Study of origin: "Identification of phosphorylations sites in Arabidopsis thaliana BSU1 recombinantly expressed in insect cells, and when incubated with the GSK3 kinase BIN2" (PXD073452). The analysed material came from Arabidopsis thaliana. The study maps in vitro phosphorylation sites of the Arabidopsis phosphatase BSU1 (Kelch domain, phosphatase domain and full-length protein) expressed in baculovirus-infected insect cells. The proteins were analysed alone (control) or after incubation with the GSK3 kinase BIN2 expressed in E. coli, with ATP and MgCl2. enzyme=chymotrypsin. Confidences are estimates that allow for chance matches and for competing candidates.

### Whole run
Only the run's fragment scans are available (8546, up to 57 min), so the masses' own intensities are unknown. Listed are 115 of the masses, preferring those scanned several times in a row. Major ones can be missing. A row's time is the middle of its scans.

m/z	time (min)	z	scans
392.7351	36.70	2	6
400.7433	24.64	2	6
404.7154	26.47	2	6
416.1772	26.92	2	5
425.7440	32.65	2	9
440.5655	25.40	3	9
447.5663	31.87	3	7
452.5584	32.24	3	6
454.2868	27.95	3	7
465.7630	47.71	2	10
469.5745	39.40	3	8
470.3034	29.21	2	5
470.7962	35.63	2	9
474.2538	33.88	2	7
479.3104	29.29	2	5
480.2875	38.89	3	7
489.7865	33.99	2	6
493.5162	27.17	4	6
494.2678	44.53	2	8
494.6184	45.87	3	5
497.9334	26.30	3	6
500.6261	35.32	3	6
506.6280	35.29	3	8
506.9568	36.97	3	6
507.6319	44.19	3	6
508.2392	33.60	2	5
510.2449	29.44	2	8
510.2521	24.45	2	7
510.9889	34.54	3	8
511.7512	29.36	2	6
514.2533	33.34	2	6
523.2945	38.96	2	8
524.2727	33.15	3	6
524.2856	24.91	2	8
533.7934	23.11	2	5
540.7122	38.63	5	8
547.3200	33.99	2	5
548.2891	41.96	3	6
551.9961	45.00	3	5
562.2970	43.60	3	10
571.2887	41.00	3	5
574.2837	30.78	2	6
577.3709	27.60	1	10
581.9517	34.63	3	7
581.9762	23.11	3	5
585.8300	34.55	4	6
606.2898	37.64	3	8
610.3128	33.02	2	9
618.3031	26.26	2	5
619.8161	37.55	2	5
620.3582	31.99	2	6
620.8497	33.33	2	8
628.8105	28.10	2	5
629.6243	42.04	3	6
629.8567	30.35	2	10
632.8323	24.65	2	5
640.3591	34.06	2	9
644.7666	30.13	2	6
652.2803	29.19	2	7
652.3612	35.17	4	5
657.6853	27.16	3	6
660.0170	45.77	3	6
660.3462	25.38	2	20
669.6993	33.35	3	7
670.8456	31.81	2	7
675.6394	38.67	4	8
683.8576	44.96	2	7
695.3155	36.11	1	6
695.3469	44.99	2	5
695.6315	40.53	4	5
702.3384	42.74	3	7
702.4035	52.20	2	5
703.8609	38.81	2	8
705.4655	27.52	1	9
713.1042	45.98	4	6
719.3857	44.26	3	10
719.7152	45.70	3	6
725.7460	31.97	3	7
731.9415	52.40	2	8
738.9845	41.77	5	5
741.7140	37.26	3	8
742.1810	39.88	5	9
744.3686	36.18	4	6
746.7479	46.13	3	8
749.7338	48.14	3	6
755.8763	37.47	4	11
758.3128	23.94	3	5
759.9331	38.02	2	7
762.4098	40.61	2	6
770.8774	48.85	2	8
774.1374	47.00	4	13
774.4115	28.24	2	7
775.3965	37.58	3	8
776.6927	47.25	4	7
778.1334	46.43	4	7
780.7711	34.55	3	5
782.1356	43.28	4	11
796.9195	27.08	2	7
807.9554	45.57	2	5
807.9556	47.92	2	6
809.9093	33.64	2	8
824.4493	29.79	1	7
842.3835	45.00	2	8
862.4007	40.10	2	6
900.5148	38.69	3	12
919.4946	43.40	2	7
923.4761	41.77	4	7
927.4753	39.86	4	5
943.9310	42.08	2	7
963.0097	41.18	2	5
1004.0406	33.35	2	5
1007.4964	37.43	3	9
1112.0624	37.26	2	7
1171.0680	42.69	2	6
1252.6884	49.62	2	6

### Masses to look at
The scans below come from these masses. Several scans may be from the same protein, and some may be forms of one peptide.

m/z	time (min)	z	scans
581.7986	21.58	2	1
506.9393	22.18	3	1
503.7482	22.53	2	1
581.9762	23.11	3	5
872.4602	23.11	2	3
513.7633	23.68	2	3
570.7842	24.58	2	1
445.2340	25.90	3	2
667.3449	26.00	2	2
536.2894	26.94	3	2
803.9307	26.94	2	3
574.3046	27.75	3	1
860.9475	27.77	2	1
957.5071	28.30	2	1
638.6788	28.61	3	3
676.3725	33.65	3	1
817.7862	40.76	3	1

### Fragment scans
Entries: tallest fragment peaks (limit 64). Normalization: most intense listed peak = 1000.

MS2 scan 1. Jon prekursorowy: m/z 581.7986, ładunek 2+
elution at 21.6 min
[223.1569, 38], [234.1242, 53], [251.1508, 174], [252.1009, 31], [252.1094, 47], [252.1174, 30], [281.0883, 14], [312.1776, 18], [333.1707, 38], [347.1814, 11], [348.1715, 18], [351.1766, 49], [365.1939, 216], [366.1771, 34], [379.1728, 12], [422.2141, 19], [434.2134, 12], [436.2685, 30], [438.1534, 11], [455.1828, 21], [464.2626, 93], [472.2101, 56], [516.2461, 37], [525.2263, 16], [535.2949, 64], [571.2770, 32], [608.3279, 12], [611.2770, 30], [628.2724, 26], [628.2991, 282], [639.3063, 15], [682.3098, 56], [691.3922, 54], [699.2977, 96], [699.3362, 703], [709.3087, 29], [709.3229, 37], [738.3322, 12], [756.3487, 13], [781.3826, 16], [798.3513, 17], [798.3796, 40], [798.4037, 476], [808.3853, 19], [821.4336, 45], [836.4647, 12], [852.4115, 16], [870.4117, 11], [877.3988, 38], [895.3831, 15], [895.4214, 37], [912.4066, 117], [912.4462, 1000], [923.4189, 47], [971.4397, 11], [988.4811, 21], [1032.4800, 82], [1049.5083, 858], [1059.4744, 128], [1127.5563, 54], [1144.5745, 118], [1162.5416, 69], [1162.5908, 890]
First choice: IHNVAGVC(+57.02)HR (0.99)
Fragment annotation: a2 at 223.1569 | b2 at 251.1508 | internal-HN at 252.1094 | y2 at 312.1776 | b3-H2O at 347.1814 | b3-NH3 at 348.1715 | internal-HNV at 351.1766 | b3 at 365.1939 | internal-HNVA at 422.2141 | a4 at 436.2685 | y3-NH3 at 455.1828 | b4 at 464.2626 | y3 at 472.2101 | b5 at 535.2949 | y4 at 571.2770 | y5-NH3 at 611.2770 | y5 at 628.2991 | y6-NH3 at 682.3098 | b7 at 691.3922 | y6 at 699.3362 | y7-NH3 at 781.3826 | y7 at 798.4037 | y8-NH3 at 895.4214 | y8 at 912.4462 | b9 at 988.4811 | y9-NH3 at 1032.4800 | y9 at 1049.5083 | parent at 1162.5908

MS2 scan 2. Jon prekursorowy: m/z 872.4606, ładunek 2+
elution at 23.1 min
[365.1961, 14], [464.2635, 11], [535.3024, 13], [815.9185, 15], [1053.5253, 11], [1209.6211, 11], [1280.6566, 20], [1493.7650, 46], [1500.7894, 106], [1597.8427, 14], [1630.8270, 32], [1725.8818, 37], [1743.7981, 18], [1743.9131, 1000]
Against scan 1, this peptide measures about 581.32 Da heavier. Recurring here: scan 1's b3, b4 and b5. Moved by the same mass: scan 1's y3 to 1053.5253 (y8 here), y5 to 1209.6211 (y10 here), y6 to 1280.6566 (y11 here), y8 to 1493.7650 (y13 here), y9 to 1630.8270 (y14 here).
First choice: IHNVAGVC(+57.02)HRDLKPQ (0.99)
Fragment annotation: b3 at 365.1961 | b4 at 464.2635 | b5 at 535.3024 | y14 2+ at 815.9185 | y8 at 1053.5253 | y10 at 1209.6211 | y11 at 1280.6566 | y13 at 1493.7650 | b13 at 1500.7894 | b14 at 1597.8427 | y14 at 1630.8270 | parent at 1743.9131

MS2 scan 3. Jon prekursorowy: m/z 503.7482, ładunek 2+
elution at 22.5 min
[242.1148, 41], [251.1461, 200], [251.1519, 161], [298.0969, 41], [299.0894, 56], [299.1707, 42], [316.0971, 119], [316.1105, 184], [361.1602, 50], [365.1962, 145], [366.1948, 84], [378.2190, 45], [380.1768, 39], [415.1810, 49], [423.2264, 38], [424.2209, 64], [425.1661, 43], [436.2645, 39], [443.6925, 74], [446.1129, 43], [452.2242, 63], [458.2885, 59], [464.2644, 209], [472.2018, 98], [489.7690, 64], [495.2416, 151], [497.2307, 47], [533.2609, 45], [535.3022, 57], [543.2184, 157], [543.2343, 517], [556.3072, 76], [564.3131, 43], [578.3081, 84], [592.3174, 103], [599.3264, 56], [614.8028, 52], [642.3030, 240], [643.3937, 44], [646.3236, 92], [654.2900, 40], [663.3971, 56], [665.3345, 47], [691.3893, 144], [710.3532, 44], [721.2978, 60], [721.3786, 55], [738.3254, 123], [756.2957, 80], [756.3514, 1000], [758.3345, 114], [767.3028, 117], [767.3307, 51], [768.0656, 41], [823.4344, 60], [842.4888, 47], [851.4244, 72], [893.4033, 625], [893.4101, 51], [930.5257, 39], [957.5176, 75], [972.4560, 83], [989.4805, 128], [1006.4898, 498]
Relative to scan 1, this peptide measures about 156.10 Da lighter. The peaks in common include that scan's b2, b3, b4, b5 and b7. Moved by the same mass: scan 1's y3 to 316.1105 (y2 here), y4 to 415.1810 (y3 here), y5 to 472.2018 (y4 here), y6 to 543.2343 (y5 here), y7 to 642.3030 (y6 here).
First choice: IHNVAGVC(+57.02)H (0.99)
Fragment annotation: b2 at 251.1519 | y2-H2O at 298.0969 | y2 at 316.1105 | b3 at 365.1962 | y3 at 415.1810 | b4 at 464.2644 | y4 at 472.2018 | parent-NH3 2+ at 495.2416 | b5 at 535.3022 | y5 at 543.2343 | b6 at 592.3174 | y6 at 642.3030 | a7 at 663.3971 | b7 at 691.3893 | y7 at 756.3514 | a8 at 823.4344 | b8 at 851.4244 | y8 at 893.4033 | parent at 1006.4898

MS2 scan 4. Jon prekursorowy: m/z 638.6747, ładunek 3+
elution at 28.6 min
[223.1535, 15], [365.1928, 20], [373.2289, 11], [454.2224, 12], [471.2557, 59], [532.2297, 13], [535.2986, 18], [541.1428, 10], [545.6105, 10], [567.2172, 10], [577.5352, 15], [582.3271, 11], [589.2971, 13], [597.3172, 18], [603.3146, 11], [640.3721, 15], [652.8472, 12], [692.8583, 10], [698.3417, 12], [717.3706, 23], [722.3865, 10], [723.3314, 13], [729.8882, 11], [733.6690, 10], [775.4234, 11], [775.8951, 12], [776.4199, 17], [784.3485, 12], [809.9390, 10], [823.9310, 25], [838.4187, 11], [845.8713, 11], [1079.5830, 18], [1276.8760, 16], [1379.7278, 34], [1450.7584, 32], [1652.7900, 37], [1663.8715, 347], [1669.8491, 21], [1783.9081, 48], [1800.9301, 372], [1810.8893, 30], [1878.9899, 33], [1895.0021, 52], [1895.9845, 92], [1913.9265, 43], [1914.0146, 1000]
Against scan 2, this peptide measures about 170.10 Da heavier. Shared peaks include scan 2's b3 and b5. Moved by the same mass: scan 2's y10 to 1379.7278 (y12 here), y11 to 1450.7584 (y13 here), y13 to 1663.8715 (y15 here), y14 to 1800.9301 (y16 here).
First choice: IHNVAGVCHRDLKPQNL (0.90)
Fragment annotation: a2 at 223.1535 | b3 at 365.1928 | y4 at 471.2557 | b5 at 535.2986 | y5-NH3 at 582.3271 | y10-H2O 2+ at 603.3146 | y11-H2O 2+ at 652.8472 | y13-NH3 2+ at 717.3706 | b13 2+ at 722.3865 | y14 2+ at 775.4234 | y15-NH3 2+ at 823.9310 | y12 at 1379.7278 | y13 at 1450.7584 | y15 at 1663.8715 | y16-NH3 at 1783.9081 | y16 at 1800.9301 | parent at 1914.0146

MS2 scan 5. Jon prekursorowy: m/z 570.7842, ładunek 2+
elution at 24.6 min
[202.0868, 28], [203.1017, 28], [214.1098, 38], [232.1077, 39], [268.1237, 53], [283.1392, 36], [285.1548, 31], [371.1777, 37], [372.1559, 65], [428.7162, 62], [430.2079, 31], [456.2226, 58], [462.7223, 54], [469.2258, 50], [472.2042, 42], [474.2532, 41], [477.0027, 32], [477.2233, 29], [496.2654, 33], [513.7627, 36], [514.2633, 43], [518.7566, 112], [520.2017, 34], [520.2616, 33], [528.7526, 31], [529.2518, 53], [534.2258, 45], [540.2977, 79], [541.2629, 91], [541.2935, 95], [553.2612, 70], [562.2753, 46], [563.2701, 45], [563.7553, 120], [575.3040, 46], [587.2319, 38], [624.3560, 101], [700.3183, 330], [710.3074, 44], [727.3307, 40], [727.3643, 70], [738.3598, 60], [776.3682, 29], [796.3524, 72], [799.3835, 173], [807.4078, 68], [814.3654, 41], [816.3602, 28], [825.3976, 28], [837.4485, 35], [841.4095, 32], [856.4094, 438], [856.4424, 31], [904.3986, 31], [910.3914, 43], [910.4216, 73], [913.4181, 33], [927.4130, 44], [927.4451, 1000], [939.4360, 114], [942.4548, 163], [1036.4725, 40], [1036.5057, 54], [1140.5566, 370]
First choice: NVAGVC(+57.02)HRDL (0.99)
Fragment annotation: b3 at 285.1548 | y7 2+ at 428.7162 | y9 2+ at 513.7627 | y9 2+ isotope at 514.2633 | y4 at 540.2977 | parent-NH3 2+ at 562.2753 | y5 at 700.3183 | y6 at 799.3835 | y7 at 856.4094 | y8-NH3 at 910.4216 | y8 at 927.4451 | parent at 1140.5566

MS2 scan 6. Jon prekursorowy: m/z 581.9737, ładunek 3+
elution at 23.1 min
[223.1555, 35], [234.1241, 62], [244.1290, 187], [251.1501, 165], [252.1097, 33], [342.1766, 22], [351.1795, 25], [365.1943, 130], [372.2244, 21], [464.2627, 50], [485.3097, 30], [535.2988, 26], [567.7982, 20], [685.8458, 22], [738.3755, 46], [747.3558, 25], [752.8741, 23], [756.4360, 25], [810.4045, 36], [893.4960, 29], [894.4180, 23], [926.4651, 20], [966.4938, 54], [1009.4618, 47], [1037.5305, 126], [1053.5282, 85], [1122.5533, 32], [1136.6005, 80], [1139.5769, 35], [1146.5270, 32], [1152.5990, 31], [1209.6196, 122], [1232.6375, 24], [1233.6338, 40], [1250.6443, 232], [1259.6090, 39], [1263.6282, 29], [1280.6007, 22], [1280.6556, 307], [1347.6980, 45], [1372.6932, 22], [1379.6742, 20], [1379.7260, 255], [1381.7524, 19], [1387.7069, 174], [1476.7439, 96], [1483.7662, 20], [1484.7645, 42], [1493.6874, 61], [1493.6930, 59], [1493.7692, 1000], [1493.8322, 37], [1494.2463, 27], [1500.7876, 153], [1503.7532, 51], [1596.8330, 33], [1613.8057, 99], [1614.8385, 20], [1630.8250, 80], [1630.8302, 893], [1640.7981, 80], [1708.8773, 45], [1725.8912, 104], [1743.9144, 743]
The same neutral mass as scan 2, in a different charge state and at about the same time. Recurring here: that scan's b4, b5, b13, y8, y10, y11, y13 and y14.
First choice: IHNVAGVC(+57.02)HRDLKPQ (0.99)
Fragment annotation: a2 at 223.1555 | y2 at 244.1290 | b2 at 251.1501 | internal-HN at 252.1097 | internal-NVAG at 342.1766 | internal-HNV at 351.1795 | b3 at 365.1943 | y3 at 372.2244 | b4 at 464.2627 | y4 at 485.3097 | b5 at 535.2988 | y9-H2O 2+ at 567.7982 | y13-H2O 2+ at 738.3755 | y6 at 756.4360 | y7 at 893.4960 | y8 at 1053.5282 | y9 at 1152.5990 | y10 at 1209.6196 | b11 at 1259.6090 | y11-NH3 at 1263.6282 | y11 at 1280.6556 | b12 at 1372.6932 | y12 at 1379.7260 | y13-NH3 at 1476.7439 | b13-NH3 at 1483.7662 | y13 at 1493.7692 | b13 at 1500.7876 | y14-NH3 at 1613.8057 | y14 at 1630.8250 | parent at 1743.9144

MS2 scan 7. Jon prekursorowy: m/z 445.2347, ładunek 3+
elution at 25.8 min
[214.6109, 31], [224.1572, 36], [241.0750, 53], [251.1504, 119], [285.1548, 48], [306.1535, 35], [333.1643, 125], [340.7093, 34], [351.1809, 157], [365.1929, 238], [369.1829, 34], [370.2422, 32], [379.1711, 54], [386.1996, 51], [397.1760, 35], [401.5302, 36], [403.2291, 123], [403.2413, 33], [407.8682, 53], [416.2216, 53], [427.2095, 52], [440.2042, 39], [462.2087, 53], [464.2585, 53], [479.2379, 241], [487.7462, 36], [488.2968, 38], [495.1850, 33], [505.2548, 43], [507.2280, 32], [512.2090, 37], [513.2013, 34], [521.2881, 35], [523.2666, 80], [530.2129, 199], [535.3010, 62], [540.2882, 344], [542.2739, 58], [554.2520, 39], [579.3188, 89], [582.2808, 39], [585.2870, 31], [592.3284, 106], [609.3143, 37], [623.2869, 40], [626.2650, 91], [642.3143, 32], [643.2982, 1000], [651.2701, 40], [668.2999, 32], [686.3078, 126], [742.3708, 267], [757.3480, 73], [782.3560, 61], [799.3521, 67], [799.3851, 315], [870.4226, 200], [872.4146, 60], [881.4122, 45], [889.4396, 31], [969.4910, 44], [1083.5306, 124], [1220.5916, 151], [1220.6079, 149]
Relative to scan 1, the neutral mass is about 171.10 Da heavier. Recurring here: that scan's b2, b3, b4 and b5. Shifted by that mass: that scan's y3 to 643.2982 (y5 here), y4 to 742.3708 (y6 here), y5 to 799.3851 (y7 here), y6 to 870.4226 (y8 here), y7 to 969.4910 (y9 here).
First choice: IHNVAGVCHRDL (0.99)
Fragment annotation: internal-CH at 241.0750 | b2 at 251.1504 | internal-NVA at 285.1548 | b3 at 365.1929 | y3-NH3 at 386.1996 | internal-CHR at 397.1760 | y3 at 403.2291 | b4 at 464.2585 | y4-NH3 at 523.2666 | b5 at 535.3010 | y4 at 540.2882 | y10 2+ at 542.2739 | y5-NH3 at 626.2650 | y5 at 643.2982 | y6 at 742.3708 | y7-NH3 at 782.3560 | y7 at 799.3851 | y8 at 870.4226 | y9 at 969.4910 | y10 at 1083.5306 | y11 at 1220.5916

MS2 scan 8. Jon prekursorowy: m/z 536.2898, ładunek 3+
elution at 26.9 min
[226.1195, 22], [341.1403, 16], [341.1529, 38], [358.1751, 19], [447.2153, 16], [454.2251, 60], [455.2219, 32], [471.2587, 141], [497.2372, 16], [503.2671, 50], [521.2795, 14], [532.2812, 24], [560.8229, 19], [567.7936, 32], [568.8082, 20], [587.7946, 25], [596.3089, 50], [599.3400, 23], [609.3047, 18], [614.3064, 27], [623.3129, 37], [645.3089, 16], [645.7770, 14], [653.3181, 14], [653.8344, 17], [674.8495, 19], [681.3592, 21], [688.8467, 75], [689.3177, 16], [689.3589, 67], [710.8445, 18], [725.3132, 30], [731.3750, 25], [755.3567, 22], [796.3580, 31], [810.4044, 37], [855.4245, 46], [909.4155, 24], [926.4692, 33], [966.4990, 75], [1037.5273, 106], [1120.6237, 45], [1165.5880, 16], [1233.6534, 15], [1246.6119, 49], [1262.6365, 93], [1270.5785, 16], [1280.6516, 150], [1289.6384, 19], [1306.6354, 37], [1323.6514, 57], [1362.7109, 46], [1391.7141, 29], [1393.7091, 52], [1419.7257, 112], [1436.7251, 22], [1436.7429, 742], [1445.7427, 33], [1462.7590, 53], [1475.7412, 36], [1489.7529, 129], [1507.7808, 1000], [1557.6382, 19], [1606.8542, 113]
First choice: VAGVC(+57.02)HRDLKPQNL (0.99)
Fragment annotation: internal-PQ at 226.1195 | y4-NH3 at 454.2251 | y4 at 471.2587 | y13 3+ at 503.2671 | b10 2+ at 568.8082 | b12 2+ at 681.3592 | y9 at 1120.6237 | b11 at 1233.6534 | y10-H2O at 1262.6365 | y10 at 1280.6516 | y12-NH3 at 1419.7257 | y12 at 1436.7429 | b13 at 1475.7412 | y13 at 1507.7808 | parent at 1606.8542

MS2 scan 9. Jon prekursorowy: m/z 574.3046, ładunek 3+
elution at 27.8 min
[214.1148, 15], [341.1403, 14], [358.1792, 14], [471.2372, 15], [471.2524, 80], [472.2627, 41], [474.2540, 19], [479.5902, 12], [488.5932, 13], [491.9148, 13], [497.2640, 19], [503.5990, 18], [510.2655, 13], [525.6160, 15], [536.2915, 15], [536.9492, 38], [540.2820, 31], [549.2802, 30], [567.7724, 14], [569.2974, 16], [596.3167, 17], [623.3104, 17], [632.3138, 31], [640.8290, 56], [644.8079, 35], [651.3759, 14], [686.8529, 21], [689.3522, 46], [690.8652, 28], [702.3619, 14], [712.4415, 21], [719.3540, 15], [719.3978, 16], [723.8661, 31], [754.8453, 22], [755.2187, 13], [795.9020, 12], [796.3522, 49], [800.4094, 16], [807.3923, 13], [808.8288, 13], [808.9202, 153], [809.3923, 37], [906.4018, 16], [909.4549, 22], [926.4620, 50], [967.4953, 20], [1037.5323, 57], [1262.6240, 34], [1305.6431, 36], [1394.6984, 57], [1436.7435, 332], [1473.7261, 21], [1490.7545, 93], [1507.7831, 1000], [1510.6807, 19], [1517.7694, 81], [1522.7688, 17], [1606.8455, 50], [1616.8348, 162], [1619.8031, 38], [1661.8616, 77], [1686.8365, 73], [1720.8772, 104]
Relative to scan 8, this peptide measures about 114.04 Da heavier. Recurring here: that scan's y4, y12 and y13.
First choice: NVAGVC(+57.02)HRDLKPQNL (0.80)
Fragment annotation: b2 at 214.1148 | y4 at 471.2524 | y10-NH3 2+ at 632.3138 | y10 2+ at 640.8290 | y6 at 712.4415 | y10-H2O at 1262.6240 | y12 at 1436.7435 | y13-NH3 at 1490.7545 | y13 at 1507.7831 | y14 at 1606.8455 | parent at 1720.8772

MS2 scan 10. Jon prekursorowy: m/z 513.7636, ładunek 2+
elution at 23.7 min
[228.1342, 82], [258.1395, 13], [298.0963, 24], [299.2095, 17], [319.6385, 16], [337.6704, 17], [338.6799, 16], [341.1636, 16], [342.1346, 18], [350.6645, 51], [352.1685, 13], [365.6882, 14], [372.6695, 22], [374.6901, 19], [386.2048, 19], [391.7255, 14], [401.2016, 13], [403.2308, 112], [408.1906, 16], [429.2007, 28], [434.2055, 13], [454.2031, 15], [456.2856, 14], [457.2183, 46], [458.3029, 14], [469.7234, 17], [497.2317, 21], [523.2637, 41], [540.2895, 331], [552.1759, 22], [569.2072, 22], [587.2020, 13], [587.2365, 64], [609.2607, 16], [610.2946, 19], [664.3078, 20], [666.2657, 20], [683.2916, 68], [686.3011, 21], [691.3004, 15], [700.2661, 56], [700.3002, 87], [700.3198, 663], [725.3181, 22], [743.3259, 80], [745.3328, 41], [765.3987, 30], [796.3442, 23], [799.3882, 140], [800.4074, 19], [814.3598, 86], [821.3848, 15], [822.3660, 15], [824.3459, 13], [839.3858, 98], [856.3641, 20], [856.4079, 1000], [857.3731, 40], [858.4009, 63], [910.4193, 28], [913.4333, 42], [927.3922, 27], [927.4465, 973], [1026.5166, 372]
Compared with scan 5, the neutral mass is about 114.04 Da lighter. The peaks in common include that scan's y4, y5, y6, y7 and y8.
First choice: VAGVC(+57.02)HRDL (0.99)
Fragment annotation: b3 at 228.1342 | internal-C(+57.02)H at 298.0963 | y5 2+ at 350.6645 | y3-NH3 at 386.2048 | y3 at 403.2308 | y4-NH3 at 523.2637 | y4 at 540.2895 | y5-NH3 at 683.2916 | y5 at 700.3198 | y6 at 799.3882 | y7-NH3 at 839.3858 | y7 at 856.4079 | y8-NH3 at 910.4193 | y8 at 927.4465 | parent at 1026.5166

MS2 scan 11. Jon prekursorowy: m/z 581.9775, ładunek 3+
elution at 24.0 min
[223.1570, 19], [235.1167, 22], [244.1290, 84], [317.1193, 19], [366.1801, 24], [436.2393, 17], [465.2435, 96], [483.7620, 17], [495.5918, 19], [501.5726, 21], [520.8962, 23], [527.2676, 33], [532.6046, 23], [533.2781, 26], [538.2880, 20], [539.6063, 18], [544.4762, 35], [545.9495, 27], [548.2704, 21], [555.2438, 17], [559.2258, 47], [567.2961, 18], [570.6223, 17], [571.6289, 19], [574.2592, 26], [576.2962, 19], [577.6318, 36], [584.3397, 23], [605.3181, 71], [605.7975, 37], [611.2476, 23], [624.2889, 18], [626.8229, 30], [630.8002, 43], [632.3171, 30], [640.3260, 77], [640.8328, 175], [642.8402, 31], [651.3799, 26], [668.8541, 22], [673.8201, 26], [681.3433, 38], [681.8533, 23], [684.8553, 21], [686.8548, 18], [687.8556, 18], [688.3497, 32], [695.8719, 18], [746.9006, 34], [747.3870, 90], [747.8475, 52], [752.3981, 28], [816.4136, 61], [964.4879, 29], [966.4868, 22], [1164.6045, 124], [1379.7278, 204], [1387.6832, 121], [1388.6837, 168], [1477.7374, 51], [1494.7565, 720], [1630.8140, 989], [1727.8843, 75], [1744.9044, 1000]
Same precursor as scan 6. Recurring here: that scan's y2, y12 and y14.
First choice: IHNVAGVC(+57.02)HRDLKPQ (0.99)
Fragment annotation: a2 at 223.1570 | y2 at 244.1290 | y8 2+ at 527.2676 | parent-NH3 3+ at 576.2962 | y10 2+ at 605.3181 | y11-NH3 2+ at 632.3171 | y11 2+ at 640.8328 | y12-NH3 2+ at 681.8533 | b12 2+ at 686.8548 | y13 2+ at 747.3870 | y12 at 1379.7278 | y14 at 1630.8140

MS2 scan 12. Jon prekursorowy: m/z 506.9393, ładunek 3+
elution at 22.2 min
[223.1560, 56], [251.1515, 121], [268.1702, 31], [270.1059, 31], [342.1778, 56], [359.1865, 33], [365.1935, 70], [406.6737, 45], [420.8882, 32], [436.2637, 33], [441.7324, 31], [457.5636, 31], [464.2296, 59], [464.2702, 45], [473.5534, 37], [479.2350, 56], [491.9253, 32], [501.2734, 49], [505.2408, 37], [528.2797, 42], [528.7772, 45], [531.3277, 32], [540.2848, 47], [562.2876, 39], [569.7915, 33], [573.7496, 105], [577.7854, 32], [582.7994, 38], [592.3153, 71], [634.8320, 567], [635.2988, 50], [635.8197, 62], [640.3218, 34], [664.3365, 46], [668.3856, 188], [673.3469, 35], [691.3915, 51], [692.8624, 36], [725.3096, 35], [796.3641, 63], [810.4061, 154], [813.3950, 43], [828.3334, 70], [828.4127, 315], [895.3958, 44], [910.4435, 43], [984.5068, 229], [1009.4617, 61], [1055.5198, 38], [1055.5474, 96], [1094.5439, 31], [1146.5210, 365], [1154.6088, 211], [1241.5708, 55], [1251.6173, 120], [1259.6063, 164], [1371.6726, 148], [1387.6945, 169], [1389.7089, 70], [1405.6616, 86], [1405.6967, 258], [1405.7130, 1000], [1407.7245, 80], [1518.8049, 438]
Against scan 7, this peptide measures about 185.11 Da heavier. Shared peaks include that scan's b2, b3 and b4. Shifted by that mass, divided by the ion's charge: that scan's y5 to 828.4127 (y6 here), y7 to 984.5068 (y8 here), y8 to 1055.5474 (y9 here), y9 to 1154.6088 (y10 here), y10 2+ to 634.8320 (y11 2+ here).
First choice: IHNVAGVC(+57.02)HRDLK (0.99)
Fragment annotation: a2 at 223.1560 | b2 at 251.1515 | internal-NVAG at 342.1778 | b3 at 365.1935 | b4 at 464.2702 | y9 2+ at 528.2797 | y9 2+ isotope at 528.7772 | y4 at 531.3277 | b6 at 592.3153 | y11 2+ at 634.8320 | y5 at 668.3856 | b7 at 691.3915 | y6-H2O at 810.4061 | y6 at 828.4127 | y8 at 984.5068 | y9 at 1055.5474 | y10 at 1154.6088 | y11-NH3 at 1251.6173 | b11 at 1259.6063 | y12-H2O at 1387.6945 | y12 at 1405.7130 | parent at 1518.8049

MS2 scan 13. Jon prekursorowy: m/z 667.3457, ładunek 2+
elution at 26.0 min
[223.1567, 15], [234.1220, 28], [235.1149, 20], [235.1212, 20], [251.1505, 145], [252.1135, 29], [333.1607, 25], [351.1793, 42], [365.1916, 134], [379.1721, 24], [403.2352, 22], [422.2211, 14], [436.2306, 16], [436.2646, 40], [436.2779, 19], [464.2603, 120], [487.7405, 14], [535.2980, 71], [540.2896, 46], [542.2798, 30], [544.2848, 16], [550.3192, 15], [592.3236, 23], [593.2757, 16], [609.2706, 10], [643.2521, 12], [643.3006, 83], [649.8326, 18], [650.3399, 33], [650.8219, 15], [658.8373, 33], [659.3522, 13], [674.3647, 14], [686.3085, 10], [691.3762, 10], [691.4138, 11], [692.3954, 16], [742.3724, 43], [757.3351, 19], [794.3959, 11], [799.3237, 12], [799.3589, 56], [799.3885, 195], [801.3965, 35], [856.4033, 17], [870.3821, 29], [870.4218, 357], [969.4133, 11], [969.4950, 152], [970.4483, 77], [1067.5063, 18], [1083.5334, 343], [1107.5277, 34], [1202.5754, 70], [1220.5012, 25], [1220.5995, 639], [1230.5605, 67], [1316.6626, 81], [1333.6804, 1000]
The same neutral mass as scan 7, at another charge and at about the same time. Recurring here: scan 7's y5, y6, y7, y8, y9, y10, y10 2+ and y11.
First choice: IHNVAGVCHRDL (0.99)
Fragment annotation: a2 at 223.1567 | b2 at 251.1505 | internal-HNV at 351.1793 | b3 at 365.1916 | y3 at 403.2352 | a4 at 436.2646 | b4 at 464.2603 | b5 at 535.2980 | y4 at 540.2896 | y10 2+ at 542.2798 | b10 2+ at 544.2848 | b6 at 592.3236 | b11-NH3 2+ at 593.2757 | y5 at 643.3006 | parent-NH3 2+ at 658.8373 | b7-NH3 at 674.3647 | b7 at 691.3762 | y6 at 742.3724 | b8 at 794.3959 | y7 at 799.3885 | y8 at 870.4218 | y9 at 969.4950 | y10 at 1083.5334 | b11 at 1202.5754 | y11 at 1220.5995 | parent at 1333.6804

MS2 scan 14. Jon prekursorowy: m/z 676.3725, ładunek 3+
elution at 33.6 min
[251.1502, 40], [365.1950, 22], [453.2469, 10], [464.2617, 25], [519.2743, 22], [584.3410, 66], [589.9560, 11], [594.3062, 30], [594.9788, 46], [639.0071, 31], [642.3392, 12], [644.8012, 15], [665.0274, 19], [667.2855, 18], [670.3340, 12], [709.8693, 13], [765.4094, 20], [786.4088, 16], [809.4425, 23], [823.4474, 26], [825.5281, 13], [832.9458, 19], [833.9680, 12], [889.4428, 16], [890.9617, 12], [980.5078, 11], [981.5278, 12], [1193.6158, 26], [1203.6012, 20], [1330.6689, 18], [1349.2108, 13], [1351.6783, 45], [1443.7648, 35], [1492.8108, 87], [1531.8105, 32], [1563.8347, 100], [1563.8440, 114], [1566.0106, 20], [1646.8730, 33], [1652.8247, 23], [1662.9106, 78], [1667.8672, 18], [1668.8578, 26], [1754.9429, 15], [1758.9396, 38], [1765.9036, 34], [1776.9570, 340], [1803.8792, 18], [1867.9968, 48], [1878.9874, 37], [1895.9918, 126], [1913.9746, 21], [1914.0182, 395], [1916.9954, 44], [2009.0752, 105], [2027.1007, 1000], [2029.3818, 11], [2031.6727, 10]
Against scan 4, this peptide measures about 113.09 Da heavier. The peaks in common include scan 4's b3. Moved by the same mass: scan 4's y4 to 584.3410 (y5 here), y12 to 1492.8108 (y13 here), y13 to 1563.8440 (y14 here), y15 to 1776.9570 (y16 here), y16 to 1914.0182 (y17 here).
First choice: IHNVAGVCHRDLKPQNLL (0.99)
Fragment annotation: b2 at 251.1502 | b3 at 365.1950 | internal-PQNL at 453.2469 | b4 at 464.2617 | y5 at 584.3410 | y15-NH3 2+ at 823.4474 | y7 at 825.5281 | b13 at 1443.7648 | y13 at 1492.8108 | y14 at 1563.8440 | y15 at 1662.9106 | y16-H2O at 1758.9396 | b16-NH3 at 1765.9036 | y16 at 1776.9570 | b17-NH3 at 1878.9874 | b17 at 1895.9918 | y17 at 1914.0182 | parent at 2027.1007

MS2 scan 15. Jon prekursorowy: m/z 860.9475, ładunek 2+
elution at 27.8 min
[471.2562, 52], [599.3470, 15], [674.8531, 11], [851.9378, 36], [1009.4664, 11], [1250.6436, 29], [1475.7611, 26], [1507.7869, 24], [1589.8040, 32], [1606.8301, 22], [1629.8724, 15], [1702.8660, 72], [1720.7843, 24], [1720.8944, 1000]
Against scan 8, this peptide measures about 114.03 Da heavier. Shared peaks include that scan's y4 and y13. Shifted by that mass: scan 8's b13 to 1589.8040 (b14 here).
First choice: NVAGVC(+57.02)HRDLKPQNL (0.99)
Fragment annotation: y4 at 471.2562 | y5 at 599.3470 | parent-H2O 2+ at 851.9378 | b9 at 1009.4664 | b11 at 1250.6436 | b13 at 1475.7611 | y13 at 1507.7869 | b14 at 1589.8040 | y14 at 1606.8301 | parent at 1720.8944

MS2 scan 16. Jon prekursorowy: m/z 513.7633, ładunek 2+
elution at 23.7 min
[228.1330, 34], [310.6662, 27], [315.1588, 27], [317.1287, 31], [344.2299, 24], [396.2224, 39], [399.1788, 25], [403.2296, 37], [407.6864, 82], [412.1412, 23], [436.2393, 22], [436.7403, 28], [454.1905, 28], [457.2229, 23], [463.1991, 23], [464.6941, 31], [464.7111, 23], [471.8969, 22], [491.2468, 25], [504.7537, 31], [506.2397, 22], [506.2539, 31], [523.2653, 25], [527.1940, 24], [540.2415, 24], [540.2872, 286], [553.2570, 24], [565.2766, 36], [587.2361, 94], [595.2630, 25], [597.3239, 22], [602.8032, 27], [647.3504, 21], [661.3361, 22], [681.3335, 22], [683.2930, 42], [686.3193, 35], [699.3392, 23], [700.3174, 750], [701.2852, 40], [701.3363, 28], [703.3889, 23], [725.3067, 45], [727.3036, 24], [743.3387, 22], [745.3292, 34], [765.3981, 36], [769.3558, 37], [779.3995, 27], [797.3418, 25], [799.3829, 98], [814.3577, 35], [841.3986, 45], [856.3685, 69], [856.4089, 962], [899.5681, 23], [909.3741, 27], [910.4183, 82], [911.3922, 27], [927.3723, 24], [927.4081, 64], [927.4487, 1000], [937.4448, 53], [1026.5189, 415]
Same precursor as scan 10 and at about the same time. Shared peaks include that scan's b3, y3, y4, y5, y6, y7 and y8.
First choice: VAGVC(+57.02)HRDL (0.99)
Fragment annotation: b3 at 228.1330 | internal-GVC(+57.02) at 317.1287 | y3 at 403.2296 | parent-H2O 2+ at 504.7537 | y4-NH3 at 523.2653 | y4 at 540.2872 | y5-NH3 at 683.2930 | y5 at 700.3174 | y6 at 799.3829 | y7 at 856.4089 | y8-NH3 at 910.4183 | y8 at 927.4487 | parent at 1026.5189

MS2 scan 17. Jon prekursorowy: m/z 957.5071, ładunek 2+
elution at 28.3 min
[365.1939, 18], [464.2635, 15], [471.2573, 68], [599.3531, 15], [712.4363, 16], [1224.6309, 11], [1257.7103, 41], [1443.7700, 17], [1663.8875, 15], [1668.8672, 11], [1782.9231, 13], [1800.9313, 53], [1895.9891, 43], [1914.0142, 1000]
Same neutral mass as scan 4, at another charge and at about the same time. Shared peaks include scan 4's b3, y4, y15 and y16.
First choice: IHNVAGVCHRDLKPQNL (0.99)
Fragment annotation: b3 at 365.1939 | b4 at 464.2635 | y4 at 471.2573 | y5 at 599.3531 | y6 at 712.4363 | b13 at 1443.7700 | y15 at 1663.8875 | b15 at 1668.8672 | b16 at 1782.9231 | y16 at 1800.9313 | parent at 1914.0142

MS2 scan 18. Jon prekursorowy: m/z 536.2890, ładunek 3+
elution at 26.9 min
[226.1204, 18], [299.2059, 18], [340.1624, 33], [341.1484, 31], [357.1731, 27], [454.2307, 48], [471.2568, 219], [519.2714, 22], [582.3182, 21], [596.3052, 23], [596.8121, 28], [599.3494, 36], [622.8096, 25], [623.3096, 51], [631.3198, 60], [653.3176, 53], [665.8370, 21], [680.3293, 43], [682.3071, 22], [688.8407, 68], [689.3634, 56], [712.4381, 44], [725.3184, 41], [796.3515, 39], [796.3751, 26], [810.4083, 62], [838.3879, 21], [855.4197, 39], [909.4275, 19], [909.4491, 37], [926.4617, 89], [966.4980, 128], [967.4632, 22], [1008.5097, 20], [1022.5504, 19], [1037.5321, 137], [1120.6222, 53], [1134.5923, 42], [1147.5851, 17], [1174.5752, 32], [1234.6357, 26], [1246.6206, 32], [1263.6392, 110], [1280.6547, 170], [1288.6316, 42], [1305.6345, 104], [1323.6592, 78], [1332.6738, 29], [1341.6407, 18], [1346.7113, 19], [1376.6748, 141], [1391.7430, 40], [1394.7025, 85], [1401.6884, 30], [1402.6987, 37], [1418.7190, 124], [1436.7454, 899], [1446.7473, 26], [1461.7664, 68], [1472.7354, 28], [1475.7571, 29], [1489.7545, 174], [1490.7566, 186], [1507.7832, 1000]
Same precursor as scan 8 and at about the same time. Shared peaks include that scan's b13, y4, y9, y10, y12 and y13.
First choice: VAGVC(+57.02)HRDLKPQNL (0.99)
Fragment annotation: internal-PQ at 226.1204 | internal-PQN at 340.1624 | y4-NH3 at 454.2307 | y4 at 471.2568 | y5 at 599.3494 | y6 at 712.4381 | b9 at 1008.5097 | y9 at 1120.6222 | y10-NH3 at 1263.6392 | y10 at 1280.6547 | y12 at 1436.7454 | b13 at 1475.7571 | y13-NH3 at 1490.7566 | y13 at 1507.7832

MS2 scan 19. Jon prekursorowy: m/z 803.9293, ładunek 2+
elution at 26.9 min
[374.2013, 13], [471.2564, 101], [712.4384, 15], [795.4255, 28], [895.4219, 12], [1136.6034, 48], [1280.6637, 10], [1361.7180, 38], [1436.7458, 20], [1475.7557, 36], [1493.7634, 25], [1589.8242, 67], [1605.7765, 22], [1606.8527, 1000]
Same neutral mass as scan 18, at another charge and at about the same time. Shared peaks include scan 18's b13, y4, y6, y10 and y12.
First choice: VAGVC(+57.02)HRDLKPQNL (0.99)
Fragment annotation: y3 at 374.2013 | y4 at 471.2564 | y6 at 712.4384 | parent-NH3 2+ at 795.4255 | b8 at 895.4219 | b10 at 1136.6034 | y10 at 1280.6637 | b12 at 1361.7180 | y12 at 1436.7458 | b13 at 1475.7557 | parent at 1606.8527

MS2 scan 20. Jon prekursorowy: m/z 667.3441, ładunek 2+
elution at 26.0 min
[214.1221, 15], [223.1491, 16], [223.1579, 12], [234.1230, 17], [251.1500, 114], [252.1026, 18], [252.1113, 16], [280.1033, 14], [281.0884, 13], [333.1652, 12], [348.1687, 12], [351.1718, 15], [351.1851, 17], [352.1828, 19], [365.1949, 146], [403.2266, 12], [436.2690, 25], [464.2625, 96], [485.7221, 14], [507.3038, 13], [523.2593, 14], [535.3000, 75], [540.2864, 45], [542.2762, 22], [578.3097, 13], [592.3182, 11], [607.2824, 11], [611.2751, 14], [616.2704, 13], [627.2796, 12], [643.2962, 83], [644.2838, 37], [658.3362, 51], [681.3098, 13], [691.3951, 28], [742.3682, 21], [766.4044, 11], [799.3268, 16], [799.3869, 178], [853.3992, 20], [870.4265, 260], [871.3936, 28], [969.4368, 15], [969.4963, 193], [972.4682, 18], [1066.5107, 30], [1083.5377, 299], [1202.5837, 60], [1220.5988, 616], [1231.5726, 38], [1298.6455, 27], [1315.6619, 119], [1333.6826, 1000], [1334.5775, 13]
Same precursor as scan 13 and at about the same time. Shared peaks include that scan's y5, y6, y7, y8, y9, y10, y10 2+ and y11.
First choice: IHNVAGVCHRDL (0.99)
Fragment annotation: a2 at 223.1579 | b2 at 251.1500 | internal-HN at 252.1113 | b3-NH3 at 348.1687 | b3 at 365.1949 | y3 at 403.2266 | a4 at 436.2690 | b4 at 464.2625 | a5 at 507.3038 | y4-NH3 at 523.2593 | b5 at 535.3000 | y4 at 540.2864 | y10 2+ at 542.2762 | b6 at 592.3182 | y5 at 643.2962 | parent-H2O 2+ at 658.3362 | b7 at 691.3951 | y6 at 742.3682 | y7 at 799.3869 | y8-NH3 at 853.3992 | y8 at 870.4265 | y9 at 969.4963 | y10-NH3 at 1066.5107 | y10 at 1083.5377 | b11 at 1202.5837 | y11 at 1220.5988 | parent at 1333.6826

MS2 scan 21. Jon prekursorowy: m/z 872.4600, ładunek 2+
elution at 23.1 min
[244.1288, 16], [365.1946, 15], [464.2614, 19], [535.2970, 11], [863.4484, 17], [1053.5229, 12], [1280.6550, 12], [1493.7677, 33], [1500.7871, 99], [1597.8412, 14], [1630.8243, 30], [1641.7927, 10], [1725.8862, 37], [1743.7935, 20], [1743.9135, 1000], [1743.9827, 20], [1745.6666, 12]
Same precursor as scan 2 and at about the same time. The peaks in common include scan 2's b4, b5, b13, b14, y8, y11, y13 and y14.
First choice: IHNVAGVC(+57.02)HRDLKPQ (0.99)
Fragment annotation: y2 at 244.1288 | b3 at 365.1946 | b4 at 464.2614 | b5 at 535.2970 | parent-H2O 2+ at 863.4484 | y8 at 1053.5229 | y11 at 1280.6550 | y13 at 1493.7677 | b13 at 1500.7871 | b14 at 1597.8412 | y14 at 1630.8243 | parent at 1743.9135

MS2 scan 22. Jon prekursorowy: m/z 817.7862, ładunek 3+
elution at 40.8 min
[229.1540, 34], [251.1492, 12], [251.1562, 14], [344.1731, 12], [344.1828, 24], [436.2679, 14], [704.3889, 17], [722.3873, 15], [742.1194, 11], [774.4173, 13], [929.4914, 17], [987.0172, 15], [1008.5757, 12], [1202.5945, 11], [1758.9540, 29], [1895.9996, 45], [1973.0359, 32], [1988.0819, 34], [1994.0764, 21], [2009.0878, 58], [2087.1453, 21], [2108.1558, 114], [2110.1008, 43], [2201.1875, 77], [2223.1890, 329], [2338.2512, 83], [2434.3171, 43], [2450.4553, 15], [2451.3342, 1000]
Against scan 14, this peptide measures about 424.24 Da heavier. Shared peaks include scan 14's b2 and b17. Shifted by that mass: scan 14's y5 to 1008.5757 (y9 here), y14 to 1988.0819 (y18 here), y15 to 2087.1453 (y19 here), y16 to 2201.1875 (y20 here), y17 to 2338.2512 (y21 here).
First choice: IHNVAGVCHRDLKPQNLLVDPL (0.90)
Fragment annotation: y2 at 229.1540 | b2 at 251.1492 | y3 at 344.1828 | b13 2+ at 722.3873 | y9 at 1008.5757 | b11 at 1202.5945 | b17 at 1895.9996 | y18 at 1988.0819 | b18 at 2009.0878 | y19 at 2087.1453 | b19 at 2108.1558 | y20 at 2201.1875 | b20 at 2223.1890 | y21 at 2338.2512 | parent at 2451.3342

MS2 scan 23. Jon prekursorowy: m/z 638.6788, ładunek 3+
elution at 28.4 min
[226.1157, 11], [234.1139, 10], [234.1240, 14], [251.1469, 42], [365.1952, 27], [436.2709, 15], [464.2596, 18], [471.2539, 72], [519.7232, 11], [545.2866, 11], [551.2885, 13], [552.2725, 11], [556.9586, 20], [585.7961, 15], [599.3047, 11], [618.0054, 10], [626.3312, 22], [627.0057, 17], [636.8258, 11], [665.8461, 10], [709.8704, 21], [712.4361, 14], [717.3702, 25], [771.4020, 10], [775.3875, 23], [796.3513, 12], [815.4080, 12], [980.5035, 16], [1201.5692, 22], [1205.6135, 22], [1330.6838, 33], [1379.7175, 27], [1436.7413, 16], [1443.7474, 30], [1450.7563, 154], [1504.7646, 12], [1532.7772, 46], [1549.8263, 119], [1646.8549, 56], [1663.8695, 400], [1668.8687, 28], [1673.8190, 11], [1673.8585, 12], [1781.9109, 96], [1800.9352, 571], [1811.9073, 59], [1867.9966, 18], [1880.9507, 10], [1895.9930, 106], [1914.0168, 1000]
Same precursor as scan 4 and at about the same time. The peaks in common include that scan's b3, y4, y12, y13, y15 and y16.
First choice: IHNVAGVCHRDLKPQNL (0.98)
Fragment annotation: b2 at 251.1469 | b3 at 365.1952 | b4 at 464.2596 | y4 at 471.2539 | y6 at 712.4361 | y13-NH3 2+ at 717.3702 | y10-H2O at 1205.6135 | y12 at 1379.7175 | b13 at 1443.7474 | y13 at 1450.7563 | y14-NH3 at 1532.7772 | y14 at 1549.8263 | y15-NH3 at 1646.8549 | y15 at 1663.8695 | b15 at 1668.8687 | y16 at 1800.9352 | parent at 1914.0168

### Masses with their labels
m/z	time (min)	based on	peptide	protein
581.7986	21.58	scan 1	IHNVAGVC(+57.02)HR	ASK7
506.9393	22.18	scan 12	IHNVAGVC(+57.02)HRDLK	ASK7
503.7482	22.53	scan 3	IHNVAGVC(+57.02)H	ASK7
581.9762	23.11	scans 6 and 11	IHNVAGVC(+57.02)HRDLKPQ	ASK7
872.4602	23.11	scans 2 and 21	IHNVAGVC(+57.02)HRDLKPQ	ASK7
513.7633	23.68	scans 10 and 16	VAGVC(+57.02)HRDL	ASK7
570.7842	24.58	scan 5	NVAGVC(+57.02)HRDL	ASK7
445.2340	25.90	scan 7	IHNVAGVCHRDL	ASK7
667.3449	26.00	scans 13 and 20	IHNVAGVCHRDL	ASK7
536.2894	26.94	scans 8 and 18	VAGVC(+57.02)HRDLKPQNL	ASK7
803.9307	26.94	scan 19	VAGVC(+57.02)HRDLKPQNL	ASK7
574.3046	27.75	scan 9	NVAGVC(+57.02)HRDLKPQNL (uncertain)	ASK7, if the peptide is right
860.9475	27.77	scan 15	NVAGVC(+57.02)HRDLKPQNL	ASK7
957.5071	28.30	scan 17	IHNVAGVCHRDLKPQNL	ASK7
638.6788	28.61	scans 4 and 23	IHNVAGVCHRDLKPQNL	ASK7
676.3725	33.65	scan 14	IHNVAGVCHRDLKPQNLL	ASK7
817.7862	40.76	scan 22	IHNVAGVCHRDLKPQNLLVDPL	ASK7

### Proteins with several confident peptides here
- Scans 1, 2, 3, 4, 5, 6, 7, 8, 10, 11, 12, 13, 14, 15, 16, 17, 18, 19, 20, 21, 22 and 23: 12 peptides of Shaggy-related protein kinase eta (ASK7, Q39011). These scans cover residues 155-176 of its 380 residues. Scan 9 may belong here too.